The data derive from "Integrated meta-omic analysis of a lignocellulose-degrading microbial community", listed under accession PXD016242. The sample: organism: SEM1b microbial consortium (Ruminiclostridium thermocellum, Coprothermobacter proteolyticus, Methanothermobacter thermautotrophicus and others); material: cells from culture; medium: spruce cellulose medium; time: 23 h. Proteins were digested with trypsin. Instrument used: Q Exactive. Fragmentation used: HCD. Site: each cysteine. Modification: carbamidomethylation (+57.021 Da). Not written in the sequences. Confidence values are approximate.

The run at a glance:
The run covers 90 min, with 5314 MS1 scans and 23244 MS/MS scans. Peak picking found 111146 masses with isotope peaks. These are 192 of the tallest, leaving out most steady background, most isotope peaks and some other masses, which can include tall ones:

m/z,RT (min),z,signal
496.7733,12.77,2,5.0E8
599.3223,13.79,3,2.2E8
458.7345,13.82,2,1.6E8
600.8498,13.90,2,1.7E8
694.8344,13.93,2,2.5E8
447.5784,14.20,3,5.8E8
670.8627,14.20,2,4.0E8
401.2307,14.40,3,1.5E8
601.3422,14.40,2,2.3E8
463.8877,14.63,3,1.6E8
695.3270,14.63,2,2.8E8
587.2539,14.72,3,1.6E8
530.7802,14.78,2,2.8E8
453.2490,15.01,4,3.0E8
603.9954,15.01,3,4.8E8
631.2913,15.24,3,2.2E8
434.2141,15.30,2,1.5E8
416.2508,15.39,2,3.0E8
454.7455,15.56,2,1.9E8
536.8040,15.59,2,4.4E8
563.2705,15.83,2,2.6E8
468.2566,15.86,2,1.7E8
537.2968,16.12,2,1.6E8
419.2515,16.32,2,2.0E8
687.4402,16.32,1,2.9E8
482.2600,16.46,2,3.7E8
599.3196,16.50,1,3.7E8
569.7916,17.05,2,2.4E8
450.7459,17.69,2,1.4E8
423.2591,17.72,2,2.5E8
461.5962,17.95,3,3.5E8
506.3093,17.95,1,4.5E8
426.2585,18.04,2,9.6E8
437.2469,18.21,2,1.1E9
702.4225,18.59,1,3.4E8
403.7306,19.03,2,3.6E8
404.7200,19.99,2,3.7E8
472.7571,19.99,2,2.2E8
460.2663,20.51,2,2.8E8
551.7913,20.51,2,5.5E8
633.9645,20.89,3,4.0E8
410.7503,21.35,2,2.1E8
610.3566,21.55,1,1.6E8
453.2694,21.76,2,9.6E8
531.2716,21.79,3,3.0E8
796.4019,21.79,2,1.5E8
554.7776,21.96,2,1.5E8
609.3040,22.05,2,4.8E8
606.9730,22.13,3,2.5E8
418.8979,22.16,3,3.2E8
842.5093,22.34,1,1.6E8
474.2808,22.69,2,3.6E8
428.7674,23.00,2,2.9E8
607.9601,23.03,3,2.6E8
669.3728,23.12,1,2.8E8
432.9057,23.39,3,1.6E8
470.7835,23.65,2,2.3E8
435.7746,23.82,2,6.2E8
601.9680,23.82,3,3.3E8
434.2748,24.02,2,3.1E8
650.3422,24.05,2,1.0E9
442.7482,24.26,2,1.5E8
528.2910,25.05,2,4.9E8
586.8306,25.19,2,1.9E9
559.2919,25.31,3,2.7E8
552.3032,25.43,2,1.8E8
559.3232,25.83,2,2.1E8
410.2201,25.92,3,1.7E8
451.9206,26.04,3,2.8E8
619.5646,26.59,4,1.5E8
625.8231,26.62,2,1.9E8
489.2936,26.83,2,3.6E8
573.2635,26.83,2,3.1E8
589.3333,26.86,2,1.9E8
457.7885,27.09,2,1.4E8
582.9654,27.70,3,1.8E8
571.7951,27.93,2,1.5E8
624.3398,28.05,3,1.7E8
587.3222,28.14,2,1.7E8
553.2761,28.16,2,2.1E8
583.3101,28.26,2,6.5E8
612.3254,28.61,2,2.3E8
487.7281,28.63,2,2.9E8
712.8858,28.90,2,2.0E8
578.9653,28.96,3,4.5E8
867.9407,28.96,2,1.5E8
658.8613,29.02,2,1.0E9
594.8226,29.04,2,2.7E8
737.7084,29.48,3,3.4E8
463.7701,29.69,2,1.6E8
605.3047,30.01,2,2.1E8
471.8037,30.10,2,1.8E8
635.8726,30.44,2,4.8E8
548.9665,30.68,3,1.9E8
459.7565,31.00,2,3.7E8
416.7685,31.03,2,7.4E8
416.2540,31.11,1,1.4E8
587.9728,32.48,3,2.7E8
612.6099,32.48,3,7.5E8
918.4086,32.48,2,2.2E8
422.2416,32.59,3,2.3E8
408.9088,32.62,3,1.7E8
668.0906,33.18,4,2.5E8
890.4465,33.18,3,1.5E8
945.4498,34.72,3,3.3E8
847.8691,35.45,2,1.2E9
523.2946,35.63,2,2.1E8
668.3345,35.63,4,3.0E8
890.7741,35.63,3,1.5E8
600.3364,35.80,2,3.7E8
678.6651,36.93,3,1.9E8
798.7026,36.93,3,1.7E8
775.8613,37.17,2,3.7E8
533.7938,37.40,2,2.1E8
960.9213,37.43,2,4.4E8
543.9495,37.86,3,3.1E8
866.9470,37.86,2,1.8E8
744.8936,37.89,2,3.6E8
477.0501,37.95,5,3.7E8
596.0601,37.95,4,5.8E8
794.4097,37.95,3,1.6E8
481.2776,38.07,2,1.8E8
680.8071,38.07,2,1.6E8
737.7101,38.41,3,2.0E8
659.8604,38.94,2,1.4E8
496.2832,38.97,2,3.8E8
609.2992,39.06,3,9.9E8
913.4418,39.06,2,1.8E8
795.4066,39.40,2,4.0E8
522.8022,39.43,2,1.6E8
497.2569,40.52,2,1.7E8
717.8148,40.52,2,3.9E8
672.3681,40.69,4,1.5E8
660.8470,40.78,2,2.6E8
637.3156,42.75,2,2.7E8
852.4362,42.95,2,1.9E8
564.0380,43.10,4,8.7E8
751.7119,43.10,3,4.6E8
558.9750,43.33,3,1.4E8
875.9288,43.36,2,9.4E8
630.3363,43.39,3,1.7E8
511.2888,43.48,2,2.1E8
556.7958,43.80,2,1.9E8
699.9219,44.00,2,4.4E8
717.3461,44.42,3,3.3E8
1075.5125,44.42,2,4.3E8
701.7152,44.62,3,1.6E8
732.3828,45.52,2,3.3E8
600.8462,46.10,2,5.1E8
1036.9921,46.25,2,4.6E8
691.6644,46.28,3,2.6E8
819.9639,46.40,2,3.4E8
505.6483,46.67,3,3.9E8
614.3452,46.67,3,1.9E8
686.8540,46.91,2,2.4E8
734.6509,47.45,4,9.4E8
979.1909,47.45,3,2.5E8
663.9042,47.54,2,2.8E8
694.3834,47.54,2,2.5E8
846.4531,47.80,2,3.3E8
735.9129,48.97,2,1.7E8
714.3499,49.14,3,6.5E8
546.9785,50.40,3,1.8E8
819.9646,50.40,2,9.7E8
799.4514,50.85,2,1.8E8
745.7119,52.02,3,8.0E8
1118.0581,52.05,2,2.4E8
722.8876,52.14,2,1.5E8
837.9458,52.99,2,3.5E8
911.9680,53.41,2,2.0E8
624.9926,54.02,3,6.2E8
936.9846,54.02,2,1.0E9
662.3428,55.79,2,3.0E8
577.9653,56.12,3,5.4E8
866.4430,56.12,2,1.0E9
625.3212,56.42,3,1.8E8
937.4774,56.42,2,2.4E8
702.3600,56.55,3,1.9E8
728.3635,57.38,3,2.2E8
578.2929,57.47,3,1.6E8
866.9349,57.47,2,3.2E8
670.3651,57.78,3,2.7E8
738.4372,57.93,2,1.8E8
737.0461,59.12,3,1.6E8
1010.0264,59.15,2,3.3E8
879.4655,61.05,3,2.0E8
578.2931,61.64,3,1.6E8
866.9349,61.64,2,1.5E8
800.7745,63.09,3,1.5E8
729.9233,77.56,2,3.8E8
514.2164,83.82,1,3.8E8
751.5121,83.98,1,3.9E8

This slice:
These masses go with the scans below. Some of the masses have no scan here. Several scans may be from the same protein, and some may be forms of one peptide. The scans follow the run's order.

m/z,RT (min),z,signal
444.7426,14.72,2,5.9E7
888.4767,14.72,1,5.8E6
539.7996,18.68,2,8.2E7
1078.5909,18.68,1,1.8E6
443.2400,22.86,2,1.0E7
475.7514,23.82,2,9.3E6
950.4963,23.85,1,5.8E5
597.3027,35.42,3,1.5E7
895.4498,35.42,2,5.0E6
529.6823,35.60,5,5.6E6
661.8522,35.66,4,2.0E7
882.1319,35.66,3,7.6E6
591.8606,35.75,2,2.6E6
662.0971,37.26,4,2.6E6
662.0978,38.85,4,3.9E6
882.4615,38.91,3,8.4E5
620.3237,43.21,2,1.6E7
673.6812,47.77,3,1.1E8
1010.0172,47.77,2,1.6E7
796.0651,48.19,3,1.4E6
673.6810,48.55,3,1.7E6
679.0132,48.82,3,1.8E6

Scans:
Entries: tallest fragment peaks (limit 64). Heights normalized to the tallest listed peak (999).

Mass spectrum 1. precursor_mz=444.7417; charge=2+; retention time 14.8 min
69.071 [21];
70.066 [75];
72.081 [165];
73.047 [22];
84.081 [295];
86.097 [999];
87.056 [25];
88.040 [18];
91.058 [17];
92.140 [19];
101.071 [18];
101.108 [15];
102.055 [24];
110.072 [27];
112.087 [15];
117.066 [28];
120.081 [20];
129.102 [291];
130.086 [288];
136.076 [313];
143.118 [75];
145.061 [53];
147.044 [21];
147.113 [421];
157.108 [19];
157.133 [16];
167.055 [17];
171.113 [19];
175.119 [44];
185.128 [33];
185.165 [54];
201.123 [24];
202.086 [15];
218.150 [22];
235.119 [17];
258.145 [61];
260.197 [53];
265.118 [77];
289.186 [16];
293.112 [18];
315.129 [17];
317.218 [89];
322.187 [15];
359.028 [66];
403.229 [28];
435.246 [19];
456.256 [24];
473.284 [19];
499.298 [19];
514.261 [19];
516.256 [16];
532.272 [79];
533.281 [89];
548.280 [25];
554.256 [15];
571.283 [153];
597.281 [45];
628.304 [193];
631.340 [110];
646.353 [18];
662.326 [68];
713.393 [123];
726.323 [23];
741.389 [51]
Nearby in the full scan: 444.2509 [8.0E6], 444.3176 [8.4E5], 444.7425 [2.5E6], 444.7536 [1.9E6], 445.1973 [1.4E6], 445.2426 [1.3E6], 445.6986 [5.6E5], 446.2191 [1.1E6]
Ions assigned: y1 +K (147.113), y2 +A (218.150), y3 +A (289.186), y4 +N (403.229), y5 +E (532.272), y6 +V (631.340), b2 +SG (145.061), b3 +L (258.145), y1-H2O (129.102), y1-NH3 (130.086), y2-NH3 (201.123), y5-H2O (514.261), a2 (117.066), GL-CO internal (143.118), GL internal (171.113), ENA internal (315.129), imm(V) (72.081), imm(K-NH3) (84.081), imm(L/I) (86.097), imm(N) (87.056), imm(K) (101.108), imm(E) (102.055)
Peptide matches:
1) SGLVENAAK [0.99]

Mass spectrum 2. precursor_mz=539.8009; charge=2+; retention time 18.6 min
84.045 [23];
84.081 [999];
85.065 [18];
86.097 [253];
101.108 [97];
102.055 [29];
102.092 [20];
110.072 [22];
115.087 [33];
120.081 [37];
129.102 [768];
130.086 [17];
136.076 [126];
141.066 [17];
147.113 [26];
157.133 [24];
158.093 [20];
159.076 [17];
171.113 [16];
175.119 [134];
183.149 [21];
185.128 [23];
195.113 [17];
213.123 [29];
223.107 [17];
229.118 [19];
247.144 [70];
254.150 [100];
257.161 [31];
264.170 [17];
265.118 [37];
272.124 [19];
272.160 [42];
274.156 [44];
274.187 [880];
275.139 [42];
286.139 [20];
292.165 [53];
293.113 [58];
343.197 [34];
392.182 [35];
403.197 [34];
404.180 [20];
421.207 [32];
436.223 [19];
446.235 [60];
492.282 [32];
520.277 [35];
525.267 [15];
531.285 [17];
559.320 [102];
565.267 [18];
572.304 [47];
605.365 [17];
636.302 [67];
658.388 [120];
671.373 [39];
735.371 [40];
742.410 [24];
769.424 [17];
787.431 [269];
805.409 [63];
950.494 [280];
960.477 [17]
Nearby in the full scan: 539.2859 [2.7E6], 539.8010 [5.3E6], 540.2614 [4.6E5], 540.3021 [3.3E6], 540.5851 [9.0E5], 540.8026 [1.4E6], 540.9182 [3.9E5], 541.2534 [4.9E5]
Ions assigned: y1 +R (175.119), y2 +V (274.187), y4 +GD (446.235), y5 +I (559.320), y6 +V (658.388), y7 +E (787.431), y8 +Y (950.494), b2 +KY (292.165), b3 +E (421.207), b4 +V (520.277), b7 +IGD (805.409), y1-NH3 (158.093), y2-NH3 (257.161), y7-H2O (769.424), b2-H2O (274.156), b2-NH3 (275.139), b3-H2O (403.197), b3-NH3 (404.180), a1 (101.108), a2 (264.170), a4 (492.282), precursor-NH3^2 (531.285), IG internal (171.113), EV internal (229.118), YE-CO internal (265.118), GDV internal (272.124), IGD internal (286.139), YE internal (293.113), YEV internal (392.182), imm(E-H2O) (84.045), imm(K-NH3) (84.081), imm(L/I) (86.097), imm(E) (102.055), imm(Y) (136.076)
Peptide matches:
1) KYEVIGDVR [0.99]

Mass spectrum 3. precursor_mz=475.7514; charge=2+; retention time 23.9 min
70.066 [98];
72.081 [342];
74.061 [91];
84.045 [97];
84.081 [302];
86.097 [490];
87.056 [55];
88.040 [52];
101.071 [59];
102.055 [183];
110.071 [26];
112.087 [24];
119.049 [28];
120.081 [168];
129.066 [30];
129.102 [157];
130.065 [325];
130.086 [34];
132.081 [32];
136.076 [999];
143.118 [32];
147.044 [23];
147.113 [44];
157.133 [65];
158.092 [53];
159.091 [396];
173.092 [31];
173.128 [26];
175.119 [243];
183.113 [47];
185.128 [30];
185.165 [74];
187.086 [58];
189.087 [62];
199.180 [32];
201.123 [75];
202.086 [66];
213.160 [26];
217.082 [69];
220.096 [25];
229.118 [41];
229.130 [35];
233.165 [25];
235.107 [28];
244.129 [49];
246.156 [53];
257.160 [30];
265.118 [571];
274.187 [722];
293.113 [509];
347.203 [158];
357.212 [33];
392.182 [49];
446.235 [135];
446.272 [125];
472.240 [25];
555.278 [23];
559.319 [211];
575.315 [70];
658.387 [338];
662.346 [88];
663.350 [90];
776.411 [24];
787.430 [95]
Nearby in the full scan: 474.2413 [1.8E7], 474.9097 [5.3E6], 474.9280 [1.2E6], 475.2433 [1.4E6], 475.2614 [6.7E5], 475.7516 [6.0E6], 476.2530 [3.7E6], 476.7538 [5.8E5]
Against scan 2, the neutral mass is about 128.10 Da lighter. Shared peaks include scan 2's y1, y2, y4, y5, y6 and y7. Moved by the same mass: that scan's b3 to 293.113 (b2 here), b4 to 392.182 (b3 here).
Ions assigned: y1 +R (175.119), y2 +V (274.187), y4 +GD (446.235), y5 +I (559.319), y6 +V (658.387), y7 +E (787.430), b2 +YE (293.113), b3 +V (392.182), y1-NH3 (158.092), y2-NH3 (257.160), a2 (265.118), VI-CO internal (185.165), EV-CO internal (201.123), VI internal (213.160), EV internal (229.118), imm(V) (72.081), imm(E-H2O) (84.045), imm(L/I) (86.097), imm(D) (88.040), imm(E) (102.055), imm(R-NH3) (112.087), imm(Y) (136.076)
Peptide matches:
1) YEVIGDVR [0.90]
Apparently also in the isolation window: KDIDTWSEVTAR/3 at m/z 474.24, with b2 (244.129), y2 (246.156), y3 (347.203), b3 (357.212), y4 (446.272), b4 (472.240), y5 (575.315), y6 (662.346)

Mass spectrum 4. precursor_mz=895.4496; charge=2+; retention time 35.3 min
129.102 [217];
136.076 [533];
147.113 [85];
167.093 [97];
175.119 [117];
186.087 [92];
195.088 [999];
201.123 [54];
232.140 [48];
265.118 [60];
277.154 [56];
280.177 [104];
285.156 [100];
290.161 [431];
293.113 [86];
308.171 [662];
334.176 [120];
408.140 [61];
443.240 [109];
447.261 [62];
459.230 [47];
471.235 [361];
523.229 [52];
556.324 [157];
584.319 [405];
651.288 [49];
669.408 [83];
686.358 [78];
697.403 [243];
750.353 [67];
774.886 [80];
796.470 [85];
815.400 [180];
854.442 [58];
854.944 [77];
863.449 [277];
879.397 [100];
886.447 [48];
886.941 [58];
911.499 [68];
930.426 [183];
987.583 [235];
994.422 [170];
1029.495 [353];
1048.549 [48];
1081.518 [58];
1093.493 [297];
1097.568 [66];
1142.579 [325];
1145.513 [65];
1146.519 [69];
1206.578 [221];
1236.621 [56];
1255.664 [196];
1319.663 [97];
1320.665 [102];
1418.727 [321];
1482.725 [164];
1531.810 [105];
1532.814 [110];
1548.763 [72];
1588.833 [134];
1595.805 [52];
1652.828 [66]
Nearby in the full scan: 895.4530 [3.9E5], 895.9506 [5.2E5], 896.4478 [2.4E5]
Ions assigned: y1 +R (175.119), y2 +G (232.140), y5 +SGM[+15.9949] (523.229), y6 +Q (651.288), y7 +V (750.353), y8 +E (879.397), y9 +D (994.422), y10 +V (1093.493), y11 +I (1206.578), y12 +L (1319.663), y13 +Y (1482.725), y14 +I (1595.805), y15 +G (1652.828), b2 +HG (195.088), b3 +I (308.171), b4 +Y (471.235), b5 +L (584.319), b6 +I (697.403), b7 +V (796.470), b8 +D (911.499), y5-CH4SO (459.230), y7-CH4SO (686.358), y8-CH4SO (815.400), y9-CH4SO (930.426), y10-CH4SO (1029.495), y11-CH4SO (1142.579), y12-CH4SO (1255.664), y13-CH4SO (1418.727), y14-CH4SO (1531.810), y15-CH4SO (1588.833), b3-H2O (290.161), a2 (167.093), a3 (280.177), a4 (443.240), a5 (556.324), a6 (669.408), precursor-CH4SO^2 (863.449), precursor-H2O^2 (886.447), precursor-NH3^2 (886.941), IY internal (277.154), GIY internal (334.176), GIYL internal (447.261), imm(Y) (136.076), y12+i (1320.665), y14-CH4SO+i (1532.814)
Peptide matches:
1) HGIYLIVDEVQSGM[+15.9949]GR [0.99]

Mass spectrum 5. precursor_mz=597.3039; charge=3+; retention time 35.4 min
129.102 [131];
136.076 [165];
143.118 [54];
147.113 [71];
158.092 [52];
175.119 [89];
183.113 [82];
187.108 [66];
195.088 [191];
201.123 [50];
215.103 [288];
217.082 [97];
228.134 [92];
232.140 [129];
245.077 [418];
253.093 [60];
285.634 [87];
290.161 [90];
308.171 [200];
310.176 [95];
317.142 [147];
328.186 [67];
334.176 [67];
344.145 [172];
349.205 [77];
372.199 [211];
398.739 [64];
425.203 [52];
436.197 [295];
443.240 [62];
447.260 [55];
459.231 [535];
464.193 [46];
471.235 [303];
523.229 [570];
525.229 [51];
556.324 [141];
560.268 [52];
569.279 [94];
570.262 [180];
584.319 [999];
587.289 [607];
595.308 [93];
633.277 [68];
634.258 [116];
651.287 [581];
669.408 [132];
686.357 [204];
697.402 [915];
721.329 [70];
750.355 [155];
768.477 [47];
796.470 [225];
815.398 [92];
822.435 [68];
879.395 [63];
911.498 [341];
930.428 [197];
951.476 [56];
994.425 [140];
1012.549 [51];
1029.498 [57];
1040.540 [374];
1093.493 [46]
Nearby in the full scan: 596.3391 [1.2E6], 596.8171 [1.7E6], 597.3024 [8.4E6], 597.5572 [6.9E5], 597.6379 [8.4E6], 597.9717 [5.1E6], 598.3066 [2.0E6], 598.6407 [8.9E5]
Same neutral mass as scan 4, in a different charge state and at about the same time. Shared peaks include scan 4's y1, y2, y5, y6, y7, y8, y9 and y10.
Ions assigned: y1 +R (175.119), y2 +G (232.140), y4 +GM[+15.9949] (436.197), y5 +S (523.229), y6 +Q (651.287), y7 +V (750.355), y8 +E (879.395), y9 +D (994.425), y10 +V (1093.493), b2 +HG (195.088), b3 +I (308.171), b4 +Y (471.235), b5 +L (584.319), b6 +I (697.402), b6^2 (349.205), b7 +V (796.470), b7^2 (398.739), b8 +D (911.498), b9 +E (1040.540), y1-NH3 (158.092), y4-CH4SO (372.199), y5-CH4SO (459.231), y6-CH4SO (587.289), y6-H2O (633.277), y6-NH3 (634.258), y6-H2O^2 (317.142), y7-CH4SO (686.357), y8-CH4SO (815.398), y9-CH4SO (930.428), y10-CH4SO (1029.498), b3-H2O (290.161), a4 (443.240), a5 (556.324), a6 (669.408), a7 (768.477), a9 (1012.549), VD-CO internal (187.108), VD internal (215.103), DE-CO internal (217.082), VQ internal (228.134), DE internal (245.077), IVD internal (328.186), GIY internal (334.176), VDE internal (344.145), GIYL internal (447.260), imm(Y) (136.076)
Peptide matches:
1) HGIYLIVDEVQSGM[+15.9949]GR [0.99]

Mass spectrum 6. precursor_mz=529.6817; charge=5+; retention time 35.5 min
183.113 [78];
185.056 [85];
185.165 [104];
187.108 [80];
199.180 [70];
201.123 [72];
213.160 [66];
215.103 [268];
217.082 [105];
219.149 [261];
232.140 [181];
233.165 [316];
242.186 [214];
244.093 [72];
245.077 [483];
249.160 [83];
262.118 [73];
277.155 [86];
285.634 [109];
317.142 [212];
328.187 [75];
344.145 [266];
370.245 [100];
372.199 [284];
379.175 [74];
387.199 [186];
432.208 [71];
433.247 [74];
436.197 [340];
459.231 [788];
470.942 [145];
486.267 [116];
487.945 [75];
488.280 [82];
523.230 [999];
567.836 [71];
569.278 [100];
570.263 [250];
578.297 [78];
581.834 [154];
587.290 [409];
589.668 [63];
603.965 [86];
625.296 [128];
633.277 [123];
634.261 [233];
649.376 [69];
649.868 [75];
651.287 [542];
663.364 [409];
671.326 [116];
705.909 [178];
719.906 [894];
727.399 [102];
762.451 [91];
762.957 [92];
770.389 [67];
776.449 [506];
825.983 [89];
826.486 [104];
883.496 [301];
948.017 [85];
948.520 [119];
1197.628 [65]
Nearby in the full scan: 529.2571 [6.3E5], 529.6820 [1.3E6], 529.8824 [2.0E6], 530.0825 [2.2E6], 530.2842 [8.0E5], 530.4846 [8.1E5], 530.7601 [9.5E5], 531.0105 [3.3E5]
Relative to scan 5, this peptide measures about 854.48 Da heavier. Shared peaks include that scan's y2, y4, y5 and y6. Moved by the same mass, divided by the ion's charge: that scan's b6^2 to 776.449 (b13^2 here), b7^2 to 825.983 (b14^2 here).
Ions assigned: y2 +GR (232.140), y3 +M[+15.9949] (379.175), y4 +G (436.197), y5 +S (523.230), y5^2 (262.118), y6 +Q (651.287), b2 +LK (242.186), b3 +Q (370.245), b6 +ELD (727.399), b10^2 (581.834), b11^2 +Y (663.364), b12^2 +L (719.906), b13^2 +I (776.449), b14^2 +V (825.983), b15^2 +D (883.496), b16^2 +E (948.017), y4-CH4SO (372.199), y5-CH4SO (459.231), y6-CH4SO (587.290), y6-H2O (633.277), y6-NH3 (634.261), y6-H2O^2 (317.142), IV-CO internal (185.165), VD-CO internal (187.108), IV internal (213.160), VD internal (215.103), DE-CO internal (217.082), DE internal (245.077), IY-CO internal (249.160), IY internal (277.155), IVD internal (328.187), VDE internal (344.145), b14^2+i (826.486), b16^2+i (948.520)
Peptide matches:
1) LKQELDKHGIYLIVDEVQSGM[+15.9949]GR [0.99]

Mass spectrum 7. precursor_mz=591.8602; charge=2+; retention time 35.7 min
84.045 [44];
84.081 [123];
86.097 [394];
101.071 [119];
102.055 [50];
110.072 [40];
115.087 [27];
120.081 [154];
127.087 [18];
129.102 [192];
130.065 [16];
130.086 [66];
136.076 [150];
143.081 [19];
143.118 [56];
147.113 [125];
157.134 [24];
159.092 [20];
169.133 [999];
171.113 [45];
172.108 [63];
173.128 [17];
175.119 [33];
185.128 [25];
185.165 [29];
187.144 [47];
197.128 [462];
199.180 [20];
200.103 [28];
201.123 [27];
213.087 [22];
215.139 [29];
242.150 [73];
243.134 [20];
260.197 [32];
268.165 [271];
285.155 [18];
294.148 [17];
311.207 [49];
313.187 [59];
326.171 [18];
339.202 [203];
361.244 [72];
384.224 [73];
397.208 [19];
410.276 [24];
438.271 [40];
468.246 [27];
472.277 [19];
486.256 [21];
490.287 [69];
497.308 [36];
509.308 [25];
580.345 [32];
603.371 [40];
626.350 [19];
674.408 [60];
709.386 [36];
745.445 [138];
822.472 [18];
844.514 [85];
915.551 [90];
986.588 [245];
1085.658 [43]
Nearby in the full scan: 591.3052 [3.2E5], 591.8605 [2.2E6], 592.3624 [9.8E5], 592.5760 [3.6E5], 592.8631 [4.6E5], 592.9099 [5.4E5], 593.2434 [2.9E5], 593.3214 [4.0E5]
Ions assigned: y1 +K (147.113), y2 +I (260.197), y3 +T (361.244), y4 +E (490.287), y5 +I (603.371), y6 +A (674.408), y7 +A (745.445), y8 +V (844.514), y9 +A (915.551), y10 +A (986.588), y11 +V (1085.658), b2 +PV (197.128), b3 +A (268.165), b4 +A (339.202), b5 +V (438.271), b6 +A (509.308), b7 +A (580.345), b9 +IE (822.472), y1-H2O (129.102), y1-NH3 (130.086), y4-H2O (472.277), a2 (169.133), a4 (311.207), a5 (410.276), AA-CO internal (115.087), AA internal (143.081), VA-CO internal (143.118), AI-CO internal (157.134), VA internal (171.113), AI internal (185.128), TI-CO internal (187.144), TI internal (215.139), VAA internal (242.150), IE internal (243.134), AAVA internal (313.187), imm(E-H2O) (84.045), imm(K-NH3) (84.081), imm(L/I) (86.097), imm(E) (102.055)
Peptide matches:
1) PVAAVAAIETIK [0.99]

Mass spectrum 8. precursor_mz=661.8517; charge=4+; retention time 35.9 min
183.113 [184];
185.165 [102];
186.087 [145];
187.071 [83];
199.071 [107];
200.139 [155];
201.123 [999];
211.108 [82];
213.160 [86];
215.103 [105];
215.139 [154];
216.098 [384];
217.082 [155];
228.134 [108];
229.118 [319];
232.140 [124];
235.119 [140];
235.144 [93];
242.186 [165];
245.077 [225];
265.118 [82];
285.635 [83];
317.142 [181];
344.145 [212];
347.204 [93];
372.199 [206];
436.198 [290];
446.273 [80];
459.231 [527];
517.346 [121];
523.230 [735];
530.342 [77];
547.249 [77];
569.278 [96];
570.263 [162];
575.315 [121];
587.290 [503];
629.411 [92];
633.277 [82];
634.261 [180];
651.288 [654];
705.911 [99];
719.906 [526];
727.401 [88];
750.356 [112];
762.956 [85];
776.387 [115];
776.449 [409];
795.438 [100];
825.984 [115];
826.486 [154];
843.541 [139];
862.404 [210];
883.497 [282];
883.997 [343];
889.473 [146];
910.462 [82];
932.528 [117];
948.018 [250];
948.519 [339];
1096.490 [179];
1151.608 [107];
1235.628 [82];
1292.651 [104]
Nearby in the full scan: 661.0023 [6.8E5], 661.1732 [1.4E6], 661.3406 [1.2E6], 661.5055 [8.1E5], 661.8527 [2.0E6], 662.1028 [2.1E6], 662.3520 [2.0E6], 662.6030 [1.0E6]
Same neutral mass as scan 6, in a different charge state and at about the same time. Recurring here: that scan's b13^2, b14^2, b15^2, b16^2, y2, y4, y5 and y6.
Ions assigned: y2 +GR (232.140), y4 +GM[+15.9949] (436.198), y5 +S (523.230), y6 +Q (651.288), y7 +V (750.356), y10^2 +VDE (547.249), b2 +LK (242.186), b6 (727.401), b12^2 (719.906), b13^2 +I (776.449), b14^2 +V (825.984), b15^2 +D (883.497), b16^2 +E (948.018), b22^2 (1235.628), y4-CH4SO (372.199), y5-CH4SO (459.231), y6-CH4SO (587.290), y6-H2O (633.277), y6-NH3 (634.261), y6-H2O^2 (317.142), VDE internal (344.145), b14^2+i (826.486), b15^2+i (883.997), b16^2+i (948.519)
Peptide matches:
1) LKQELDKHGIYLIVDEVQSGM[+15.9949]GR [0.99]

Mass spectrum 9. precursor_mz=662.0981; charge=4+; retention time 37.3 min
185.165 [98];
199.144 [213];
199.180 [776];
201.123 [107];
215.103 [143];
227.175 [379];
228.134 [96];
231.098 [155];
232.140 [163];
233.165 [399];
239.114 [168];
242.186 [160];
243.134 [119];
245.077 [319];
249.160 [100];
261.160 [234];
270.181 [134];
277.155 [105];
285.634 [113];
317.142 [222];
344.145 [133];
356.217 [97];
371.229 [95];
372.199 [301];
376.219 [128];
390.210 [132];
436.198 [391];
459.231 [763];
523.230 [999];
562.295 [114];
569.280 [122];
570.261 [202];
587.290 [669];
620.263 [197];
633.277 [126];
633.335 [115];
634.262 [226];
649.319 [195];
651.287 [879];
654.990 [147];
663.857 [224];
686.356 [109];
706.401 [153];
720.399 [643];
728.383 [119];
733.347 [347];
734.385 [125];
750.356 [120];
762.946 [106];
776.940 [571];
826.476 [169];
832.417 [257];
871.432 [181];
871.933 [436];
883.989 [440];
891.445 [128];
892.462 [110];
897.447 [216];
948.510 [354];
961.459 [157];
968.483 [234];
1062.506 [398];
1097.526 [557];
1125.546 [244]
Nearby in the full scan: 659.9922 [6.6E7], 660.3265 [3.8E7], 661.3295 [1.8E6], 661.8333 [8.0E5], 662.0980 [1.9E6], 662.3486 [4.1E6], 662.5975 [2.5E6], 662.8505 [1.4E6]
Against scan 8, the neutral mass is about 0.99 Da heavier. Shared peaks include that scan's b2, y2, y4, y5, y6 and y7. Moved by the same mass, divided by the ion's charge: scan 8's b6 to 728.383, b12^2 to 720.399, b13^2 to 776.940, b14^2 to 826.476, b15^2 to 883.989.
Ions assigned: y2 +GR (232.140), y4 +GM[+15.9949] (436.198), y5 +S (523.230), y6 +Q (651.287), y7 +V (750.356), b2 +LK (242.186), b3 +Q[+0.9840] (371.229), b6 +ELD (728.383), b11^2 (663.857), b12^2 +L (720.399), b13^2 +I (776.940), b14^2 +V (826.476), b15^2 +D (883.989), b16^2 +E (948.510), y4-CH4SO (372.199), y5-CH4SO (459.231), y6-CH4SO (587.290), y6-H2O (633.277), y6-NH3 (634.262), y6-H2O^2 (317.142), y7-CH4SO (686.356), y13-NH3^2 (733.347), VDE internal (344.145)
Peptide matches:
1) LKQ[+0.9840]ELDKHGIYLIVDEVQSGM[+15.9949]GR [0.95]

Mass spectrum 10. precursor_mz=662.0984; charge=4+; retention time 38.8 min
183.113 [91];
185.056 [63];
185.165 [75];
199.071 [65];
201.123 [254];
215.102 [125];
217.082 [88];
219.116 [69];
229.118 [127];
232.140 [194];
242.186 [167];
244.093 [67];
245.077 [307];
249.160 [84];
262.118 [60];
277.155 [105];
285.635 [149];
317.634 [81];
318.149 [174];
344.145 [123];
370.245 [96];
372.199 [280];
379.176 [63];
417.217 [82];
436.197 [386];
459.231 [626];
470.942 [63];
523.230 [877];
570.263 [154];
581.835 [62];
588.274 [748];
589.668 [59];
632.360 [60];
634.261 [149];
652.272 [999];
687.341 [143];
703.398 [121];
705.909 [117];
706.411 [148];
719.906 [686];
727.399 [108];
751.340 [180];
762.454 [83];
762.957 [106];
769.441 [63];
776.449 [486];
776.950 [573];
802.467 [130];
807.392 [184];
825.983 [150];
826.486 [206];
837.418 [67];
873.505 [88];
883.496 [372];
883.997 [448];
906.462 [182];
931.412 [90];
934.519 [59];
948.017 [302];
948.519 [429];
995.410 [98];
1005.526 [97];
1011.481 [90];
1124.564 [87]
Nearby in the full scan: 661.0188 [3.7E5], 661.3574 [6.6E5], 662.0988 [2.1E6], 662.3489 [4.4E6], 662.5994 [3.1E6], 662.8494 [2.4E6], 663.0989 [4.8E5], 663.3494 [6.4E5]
The same precursor as scan 9, but 2 min later. A modification may sit on another residue here, which would move the fragments between the two sites. The peaks in common include scan 9's b2, y2, y4 and y5.
Ions assigned: y2 +GR (232.140), y3 +M[+15.9949] (379.176), y4 +G (436.197), y5 +S (523.230), y5^2 (262.118), y6 +Q[+0.9840] (652.272), y7 +V (751.340), y9 +DE (995.410), b2 +LK (242.186), b3 +Q (370.245), b6 +ELD (727.399), b10^2 (581.835), b12^2 +YL (719.906), b13^2 +I (776.449), b14^2 +V (825.983), b15^2 +D (883.496), b16^2 +E (948.017), y4-CH4SO (372.199), y5-CH4SO (459.231), y6-CH4SO (588.274), y6-H2O (634.261), y6-H2O^2 (317.634), y7-CH4SO (687.341), y9-CH4SO (931.412), Q[+0.9840]S-H2O internal (199.071), LD-CO internal (201.123), VD internal (215.102), Q[+0.9840]S internal (217.082), LD internal (229.118), DE internal (245.077), IY-CO internal (249.160), IY internal (277.155), VDE internal (344.145), b13^2+i (776.950), b14^2+i (826.486), b15^2+i (883.997), b16^2+i (948.519)
Peptide matches:
1) LKQELDKHGIYLIVDEVQ[+0.9840]SGM[+15.9949]GR [0.99]

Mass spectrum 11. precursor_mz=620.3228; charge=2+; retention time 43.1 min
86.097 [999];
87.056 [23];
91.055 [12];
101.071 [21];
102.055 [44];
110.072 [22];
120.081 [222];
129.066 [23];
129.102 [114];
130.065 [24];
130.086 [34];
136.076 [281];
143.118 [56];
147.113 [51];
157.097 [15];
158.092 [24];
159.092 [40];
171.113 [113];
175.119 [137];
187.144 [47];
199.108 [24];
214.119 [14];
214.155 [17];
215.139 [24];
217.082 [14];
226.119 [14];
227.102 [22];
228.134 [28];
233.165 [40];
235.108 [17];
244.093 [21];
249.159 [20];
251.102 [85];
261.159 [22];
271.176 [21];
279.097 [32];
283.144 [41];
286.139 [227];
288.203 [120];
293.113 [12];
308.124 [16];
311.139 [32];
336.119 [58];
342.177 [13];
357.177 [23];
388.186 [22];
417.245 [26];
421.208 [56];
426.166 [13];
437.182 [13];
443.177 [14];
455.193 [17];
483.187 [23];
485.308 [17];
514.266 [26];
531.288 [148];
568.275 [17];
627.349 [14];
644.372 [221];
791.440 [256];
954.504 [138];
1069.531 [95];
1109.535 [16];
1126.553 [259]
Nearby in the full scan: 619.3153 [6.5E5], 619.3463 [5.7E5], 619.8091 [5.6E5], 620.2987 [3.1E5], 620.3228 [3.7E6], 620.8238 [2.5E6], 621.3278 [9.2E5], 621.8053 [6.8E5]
Ions assigned: y1 +R (175.119), y2 +L (288.203), y3 +Q[+0.9840] (417.245), y4 +N (531.288), y5 +I (644.372), y6 +F (791.440), y7 +Y (954.504), y8 +D (1069.531), y9 +G (1126.553), b2 +IG (171.113), b3 +D (286.139), y1-NH3 (158.092), y2-NH3 (271.176), y4-NH3 (514.266), y5-NH3 (627.349), y9-NH3 (1109.535), a2 (143.118), IN internal (228.134), FI-CO internal (233.165), NQ[+0.9840] internal (244.093), DY-CO internal (251.102), FI internal (261.159), DY internal (279.097), YF-CO internal (283.144), YF internal (311.139), GDY internal (336.119), INQ[+0.9840] internal (357.177), DYF internal (426.166), GDYF internal (483.187), imm(L/I) (86.097), imm(N) (87.056), imm(F) (120.081), imm(Y) (136.076)
Peptide matches:
1) IGDYFINQ[+0.9840]LR [0.98]

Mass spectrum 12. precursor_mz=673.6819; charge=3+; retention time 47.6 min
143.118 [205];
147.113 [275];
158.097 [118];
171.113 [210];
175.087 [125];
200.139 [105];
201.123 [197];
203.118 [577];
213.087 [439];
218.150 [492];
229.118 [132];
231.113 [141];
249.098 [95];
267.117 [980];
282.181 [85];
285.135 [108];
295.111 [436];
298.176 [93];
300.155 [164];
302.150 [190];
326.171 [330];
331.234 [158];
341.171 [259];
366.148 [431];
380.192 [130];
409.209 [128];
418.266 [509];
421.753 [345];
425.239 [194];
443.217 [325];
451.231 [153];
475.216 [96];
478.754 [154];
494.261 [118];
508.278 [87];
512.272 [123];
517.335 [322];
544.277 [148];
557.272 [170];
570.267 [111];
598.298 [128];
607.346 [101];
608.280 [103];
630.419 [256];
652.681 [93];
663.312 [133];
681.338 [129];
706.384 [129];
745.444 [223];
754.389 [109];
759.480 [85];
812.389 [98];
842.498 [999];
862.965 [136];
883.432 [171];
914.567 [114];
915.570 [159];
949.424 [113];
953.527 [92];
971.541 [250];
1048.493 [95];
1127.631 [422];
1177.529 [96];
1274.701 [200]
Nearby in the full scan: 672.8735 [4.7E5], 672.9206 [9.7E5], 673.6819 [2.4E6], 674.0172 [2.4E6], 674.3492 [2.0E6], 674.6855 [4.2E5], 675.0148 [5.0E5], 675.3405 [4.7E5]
Ions assigned: y1 +K (147.113), y2 +A (218.150), y3 +I (331.234), y4 +S (418.266), y5 +V (517.335), y6 +I (630.419), y7 +D (745.444), y8 +P (842.498), y8^2 (421.753), y9 +E (971.541), y11 +GV (1127.631), y12 +F (1274.701), y13^2 +H (706.384), y16^2 +AIE (862.965), b2 +M[+15.9949]F (295.111), b3 +A (366.148), b5 +IE (608.280), b8 +HFG (949.424), b8^2 (475.216), b9 +V (1048.493), b10 +E (1177.529), y2-H2O (200.139), y2-NH3 (201.123), y9-H2O (953.527), b2-CH4SO (231.113), b3-CH4SO (302.150), b5-CH4SO (544.277), b6-CH4SO (681.338), a2 (267.117), PD internal (213.087), VE internal (229.118), HF internal (285.135), VEP internal (326.171), IEH internal (380.192), PDIV internal (425.239), AIEH internal (451.231), PDIVS internal (512.272)
Peptide matches:
1) M[+15.9949]FAIEHFGVEPDIVSIAK [0.99]

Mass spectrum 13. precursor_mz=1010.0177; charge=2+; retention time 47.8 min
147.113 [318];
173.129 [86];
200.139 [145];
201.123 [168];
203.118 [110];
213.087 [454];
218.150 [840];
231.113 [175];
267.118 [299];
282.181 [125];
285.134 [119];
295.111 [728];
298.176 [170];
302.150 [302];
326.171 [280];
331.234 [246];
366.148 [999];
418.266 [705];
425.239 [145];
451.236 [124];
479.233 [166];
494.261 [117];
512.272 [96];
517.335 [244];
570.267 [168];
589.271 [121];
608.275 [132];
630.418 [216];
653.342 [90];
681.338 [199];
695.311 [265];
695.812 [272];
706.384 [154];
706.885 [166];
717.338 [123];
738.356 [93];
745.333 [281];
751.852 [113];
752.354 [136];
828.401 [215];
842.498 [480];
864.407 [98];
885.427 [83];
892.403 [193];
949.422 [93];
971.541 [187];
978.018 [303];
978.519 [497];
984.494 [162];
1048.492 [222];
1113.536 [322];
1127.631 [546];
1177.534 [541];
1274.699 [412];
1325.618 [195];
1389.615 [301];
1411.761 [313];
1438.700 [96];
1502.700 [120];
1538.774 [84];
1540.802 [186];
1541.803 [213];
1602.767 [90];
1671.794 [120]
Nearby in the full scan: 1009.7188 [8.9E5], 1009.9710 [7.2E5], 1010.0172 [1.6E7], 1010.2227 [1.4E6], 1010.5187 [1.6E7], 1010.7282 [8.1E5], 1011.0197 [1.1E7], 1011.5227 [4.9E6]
The same neutral mass as scan 12, at another charge and at about the same time. Recurring here: scan 12's y4, y5, y6, y8, y9, y11, y12 and y13^2.
Ions assigned: y1 +K (147.113), y2 +A (218.150), y3 +I (331.234), y4 +S (418.266), y5 +V (517.335), y6 +I (630.418), y8 +PD (842.498), y9 +E (971.541), y11 +GV (1127.631), y12 +F (1274.699), y13 +H (1411.761), y13^2 (706.384), y14 +E (1540.802), b2 +M[+15.9949]F (295.111), b3 +A (366.148), b4 +I (479.233), b5 +E (608.275), b6 +H (745.333), b7 +F (892.403), b8 +G (949.422), b9 +V (1048.492), b10 +E (1177.534), b10^2 (589.271), b12 +PD (1389.615), b12^2 (695.311), b13 +I (1502.700), b13^2 (751.852), y2-H2O (200.139), y2-NH3 (201.123), b2-CH4SO (231.113), b3-CH4SO (302.150), b6-CH4SO (681.338), b7-CH4SO (828.401), b8-CH4SO (885.427), b9-CH4SO (984.494), b10-CH4SO (1113.536), b12-CH4SO (1325.618), b13-CH4SO (1438.700), a2 (267.118), a4 (451.236), a6 (717.338), a7 (864.407), precursor-CH4SO^2 (978.018), PD internal (213.087), HF internal (285.134), VEP internal (326.171), PDIV internal (425.239), PDIVS internal (512.272), b12^2+i (695.812), y13^2+i (706.885), b13^2+i (752.354), precursor-CH4SO^2+i (978.519), y14+i (1541.803)
Peptide matches:
1) M[+15.9949]FAIEHFGVEPDIVSIAK [0.99]

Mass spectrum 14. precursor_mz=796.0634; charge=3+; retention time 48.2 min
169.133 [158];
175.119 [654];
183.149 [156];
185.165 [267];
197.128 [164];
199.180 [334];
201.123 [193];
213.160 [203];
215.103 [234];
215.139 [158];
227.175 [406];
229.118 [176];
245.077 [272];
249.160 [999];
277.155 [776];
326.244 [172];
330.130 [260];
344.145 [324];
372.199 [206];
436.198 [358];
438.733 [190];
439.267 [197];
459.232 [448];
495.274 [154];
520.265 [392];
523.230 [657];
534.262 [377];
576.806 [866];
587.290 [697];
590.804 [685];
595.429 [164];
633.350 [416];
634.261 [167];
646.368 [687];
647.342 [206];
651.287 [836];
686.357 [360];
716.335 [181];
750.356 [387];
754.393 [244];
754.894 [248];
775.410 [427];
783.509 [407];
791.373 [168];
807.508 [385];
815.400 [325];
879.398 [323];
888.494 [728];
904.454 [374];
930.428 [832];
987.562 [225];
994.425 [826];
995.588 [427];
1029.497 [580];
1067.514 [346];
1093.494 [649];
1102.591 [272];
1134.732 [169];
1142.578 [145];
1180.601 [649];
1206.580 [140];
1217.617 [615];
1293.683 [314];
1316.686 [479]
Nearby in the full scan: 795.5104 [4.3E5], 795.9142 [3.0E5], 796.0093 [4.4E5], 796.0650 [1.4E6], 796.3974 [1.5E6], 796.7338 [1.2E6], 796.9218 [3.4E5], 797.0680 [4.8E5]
Compared with scan 6, this peptide measures about 258.20 Da lighter. Shared peaks include that scan's y4, y5 and y6. Shifted by that mass, divided by the ion's charge: that scan's b11^2 to 534.262 (b9^2 here), b12^2 to 590.804 (b10^2 here), b13^2 to 647.342 (b11^2 here), b15^2 to 754.393 (b13^2 here).
Ions assigned: y1 +R (175.119), y4 +GM[+15.9949]G (436.198), y5 +S (523.230), y6 +Q (651.287), y7 +V (750.356), y8 +E (879.398), y9 +D (994.425), y10 +V (1093.494), y11 +I (1206.580), b7 (791.373), b8 +I (904.454), b9 +Y (1067.514), b9^2 (534.262), b10 +L (1180.601), b10^2 (590.804), b11 +I (1293.683), b11^2 (647.342), b13^2 +VD (754.393), y4-CH4SO (372.199), y5-CH4SO (459.232), y6-CH4SO (587.290), y6-NH3 (634.261), y7-CH4SO (686.357), y8-CH4SO (815.400), y9-CH4SO (930.428), y10-CH4SO (1029.497), y11-CH4SO (1142.578), b6-H2O (716.335), LIV internal (326.244), VDE internal (344.145), b13^2+i (754.894)
Peptide matches:
1) [-17.0265]-QELDKHGIYLIVDEVQSGM[+15.9949]GR [0.99]

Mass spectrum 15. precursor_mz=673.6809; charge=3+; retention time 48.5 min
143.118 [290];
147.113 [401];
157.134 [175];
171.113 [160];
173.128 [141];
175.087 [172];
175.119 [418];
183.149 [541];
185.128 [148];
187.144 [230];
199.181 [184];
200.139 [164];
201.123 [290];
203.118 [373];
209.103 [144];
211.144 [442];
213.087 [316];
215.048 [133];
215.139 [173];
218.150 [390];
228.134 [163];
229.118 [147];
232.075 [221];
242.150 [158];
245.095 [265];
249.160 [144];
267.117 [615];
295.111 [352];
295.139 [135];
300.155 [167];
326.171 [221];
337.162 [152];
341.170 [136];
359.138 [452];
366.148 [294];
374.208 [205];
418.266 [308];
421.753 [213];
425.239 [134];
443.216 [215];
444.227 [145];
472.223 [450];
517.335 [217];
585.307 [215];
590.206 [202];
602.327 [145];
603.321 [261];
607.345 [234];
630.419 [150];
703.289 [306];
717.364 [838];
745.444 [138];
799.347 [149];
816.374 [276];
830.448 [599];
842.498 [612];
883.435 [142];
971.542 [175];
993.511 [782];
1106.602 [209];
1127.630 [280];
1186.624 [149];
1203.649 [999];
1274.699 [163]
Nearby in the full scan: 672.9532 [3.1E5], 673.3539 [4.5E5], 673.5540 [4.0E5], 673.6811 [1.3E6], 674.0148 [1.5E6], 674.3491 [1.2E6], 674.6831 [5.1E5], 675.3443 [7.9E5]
The same neutral mass as scan 13, at another charge. Recurring here: scan 13's y2, y4, y5, y6, y8, y9, y11 and y12.
Ions assigned: y1 +K (147.113), y2 +A (218.150), y4 +SI (418.266), y5 +V (517.335), y6 +I (630.419), y7 +D (745.444), y8 +P (842.498), y8^2 (421.753), y9 +E (971.542), y11 +GV (1127.630), y12 +F (1274.699), b2 +M[+15.9949]F (295.111), b3 +A (366.148), y2-H2O (200.139), y2-NH3 (201.123), a2 (267.117), VEP internal (326.171), PDIV internal (425.239)
Peptide matches:
1) M[+15.9949]FAIEHFGVEPDIVSIAK [0.99]
Apparently also in the isolation window: ACPM[+15.9949]NLLPLYLNNNSIR/3 at m/z 673.68, with y1 (175.119), b2 (232.075), b5 (590.206), y5 (603.321), b6 (703.289), y6 (717.364), b7 (816.374), y7 (830.448), y8 (993.511), y9 (1106.602), y10 (1203.649)

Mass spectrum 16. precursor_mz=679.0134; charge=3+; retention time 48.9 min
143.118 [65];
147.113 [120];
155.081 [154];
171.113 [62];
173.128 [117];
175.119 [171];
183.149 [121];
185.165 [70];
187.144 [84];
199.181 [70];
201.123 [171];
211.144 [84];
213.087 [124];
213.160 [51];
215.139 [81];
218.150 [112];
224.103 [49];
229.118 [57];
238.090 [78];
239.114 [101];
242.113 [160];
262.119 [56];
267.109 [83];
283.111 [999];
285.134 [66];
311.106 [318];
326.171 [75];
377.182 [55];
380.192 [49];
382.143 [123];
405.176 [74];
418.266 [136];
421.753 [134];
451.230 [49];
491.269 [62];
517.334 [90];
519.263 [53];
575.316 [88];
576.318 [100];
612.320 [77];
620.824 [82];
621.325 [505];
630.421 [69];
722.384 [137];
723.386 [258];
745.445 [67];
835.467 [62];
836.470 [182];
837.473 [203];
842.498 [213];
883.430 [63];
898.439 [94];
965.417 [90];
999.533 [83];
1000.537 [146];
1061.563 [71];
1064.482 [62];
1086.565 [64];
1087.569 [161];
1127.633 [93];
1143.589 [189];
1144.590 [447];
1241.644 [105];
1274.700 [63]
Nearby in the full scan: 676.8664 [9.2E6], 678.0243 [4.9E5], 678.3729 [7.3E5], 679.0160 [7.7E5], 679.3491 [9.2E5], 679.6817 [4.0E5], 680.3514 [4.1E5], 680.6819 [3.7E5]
Against scan 12, the neutral mass is about 15.99 Da heavier. Shared peaks include that scan's y4, y5, y6, y7, y8, y8^2, y11 and y12. Moved by the same mass: scan 12's b2 to 311.106, b3 to 382.143, b8 to 965.417, b9 to 1064.482.
Ions assigned: y1 +K (147.113), y2 +A (218.150), y4 +SI (418.266), y5 +V (517.334), y6 +I (630.421), y7 +D (745.445), y8 +P (842.498), y8^2 (421.753), y11 +GVE (1127.633), y12 +F (1274.700), b2 +M[+31.9898]F (311.106), b3 +A (382.143), b8 (965.417), b9 +V (1064.482), y2-NH3 (201.123), a2 (283.111), VEP internal (326.171), IEH internal (380.192), AIEH internal (451.230)
Peptide matches:
1) M[+31.9898]FAIEHFGVEPDIVSIAK [0.85]
2) other [0.15]

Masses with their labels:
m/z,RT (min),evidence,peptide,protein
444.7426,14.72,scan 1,SGLVENAAK,4-aminobutyrate aminotransferase (B5Y9D6)
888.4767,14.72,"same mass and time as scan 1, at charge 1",SGLVENAAK,4-aminobutyrate aminotransferase (B5Y9D6)
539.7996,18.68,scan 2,KYEVIGDVR,4-aminobutyrate aminotransferase (B5Y9D6)
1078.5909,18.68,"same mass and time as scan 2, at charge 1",KYEVIGDVR,4-aminobutyrate aminotransferase (B5Y9D6)
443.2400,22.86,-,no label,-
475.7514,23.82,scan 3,YEVIGDVR,4-aminobutyrate aminotransferase (B5Y9D6)
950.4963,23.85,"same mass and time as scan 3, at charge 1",YEVIGDVR,4-aminobutyrate aminotransferase (B5Y9D6)
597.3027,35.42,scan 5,HGIYLIVDEVQSGM[+15.9949]GR,4-aminobutyrate aminotransferase (B5Y9D6)
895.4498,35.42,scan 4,HGIYLIVDEVQSGM[+15.9949]GR,4-aminobutyrate aminotransferase (B5Y9D6)
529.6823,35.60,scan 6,LKQELDKHGIYLIVDEVQSGM[+15.9949]GR,4-aminobutyrate aminotransferase (B5Y9D6)
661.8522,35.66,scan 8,LKQELDKHGIYLIVDEVQSGM[+15.9949]GR,4-aminobutyrate aminotransferase (B5Y9D6)
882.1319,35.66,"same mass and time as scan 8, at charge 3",LKQELDKHGIYLIVDEVQSGM[+15.9949]GR,4-aminobutyrate aminotransferase (B5Y9D6)
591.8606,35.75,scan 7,PVAAVAAIETIK,4-aminobutyrate aminotransferase (B5Y9D6)
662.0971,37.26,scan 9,LKQ[+0.9840]ELDKHGIYLIVDEVQSGM[+15.9949]GR,4-aminobutyrate aminotransferase (B5Y9D6)
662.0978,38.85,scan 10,LKQELDKHGIYLIVDEVQ[+0.9840]SGM[+15.9949]GR,4-aminobutyrate aminotransferase (B5Y9D6)
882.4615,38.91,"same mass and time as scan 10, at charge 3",LKQELDKHGIYLIVDEVQ[+0.9840]SGM[+15.9949]GR,4-aminobutyrate aminotransferase (B5Y9D6)
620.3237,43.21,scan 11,IGDYFINQ[+0.9840]LR,4-aminobutyrate aminotransferase (B5Y9D6)
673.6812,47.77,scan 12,M[+15.9949]FAIEHFGVEPDIVSIAK,4-aminobutyrate aminotransferase (B5Y9D6)
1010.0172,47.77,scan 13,M[+15.9949]FAIEHFGVEPDIVSIAK,4-aminobutyrate aminotransferase (B5Y9D6)
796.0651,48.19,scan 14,[-17.0265]-QELDKHGIYLIVDEVQSGM[+15.9949]GR,4-aminobutyrate aminotransferase (B5Y9D6)
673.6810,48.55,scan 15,M[+15.9949]FAIEHFGVEPDIVSIAK,4-aminobutyrate aminotransferase (B5Y9D6)
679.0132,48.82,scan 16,M[+31.9898]FAIEHFGVEPDIVSIAK,4-aminobutyrate aminotransferase (B5Y9D6)

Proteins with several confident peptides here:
- Scans 1, 2, 3, 4, 5, 6, 7, 8, 9, 10, 11, 12, 13, 14, 15 and 16: 9 peptides of 4-aminobutyrate aminotransferase (COPRO5265_1072, B5Y9D6, Coprothermobacter proteolyticus). These scans cover residues 243-265, 269-286, 319-330, 334-352 and 357-365 of its 440 residues.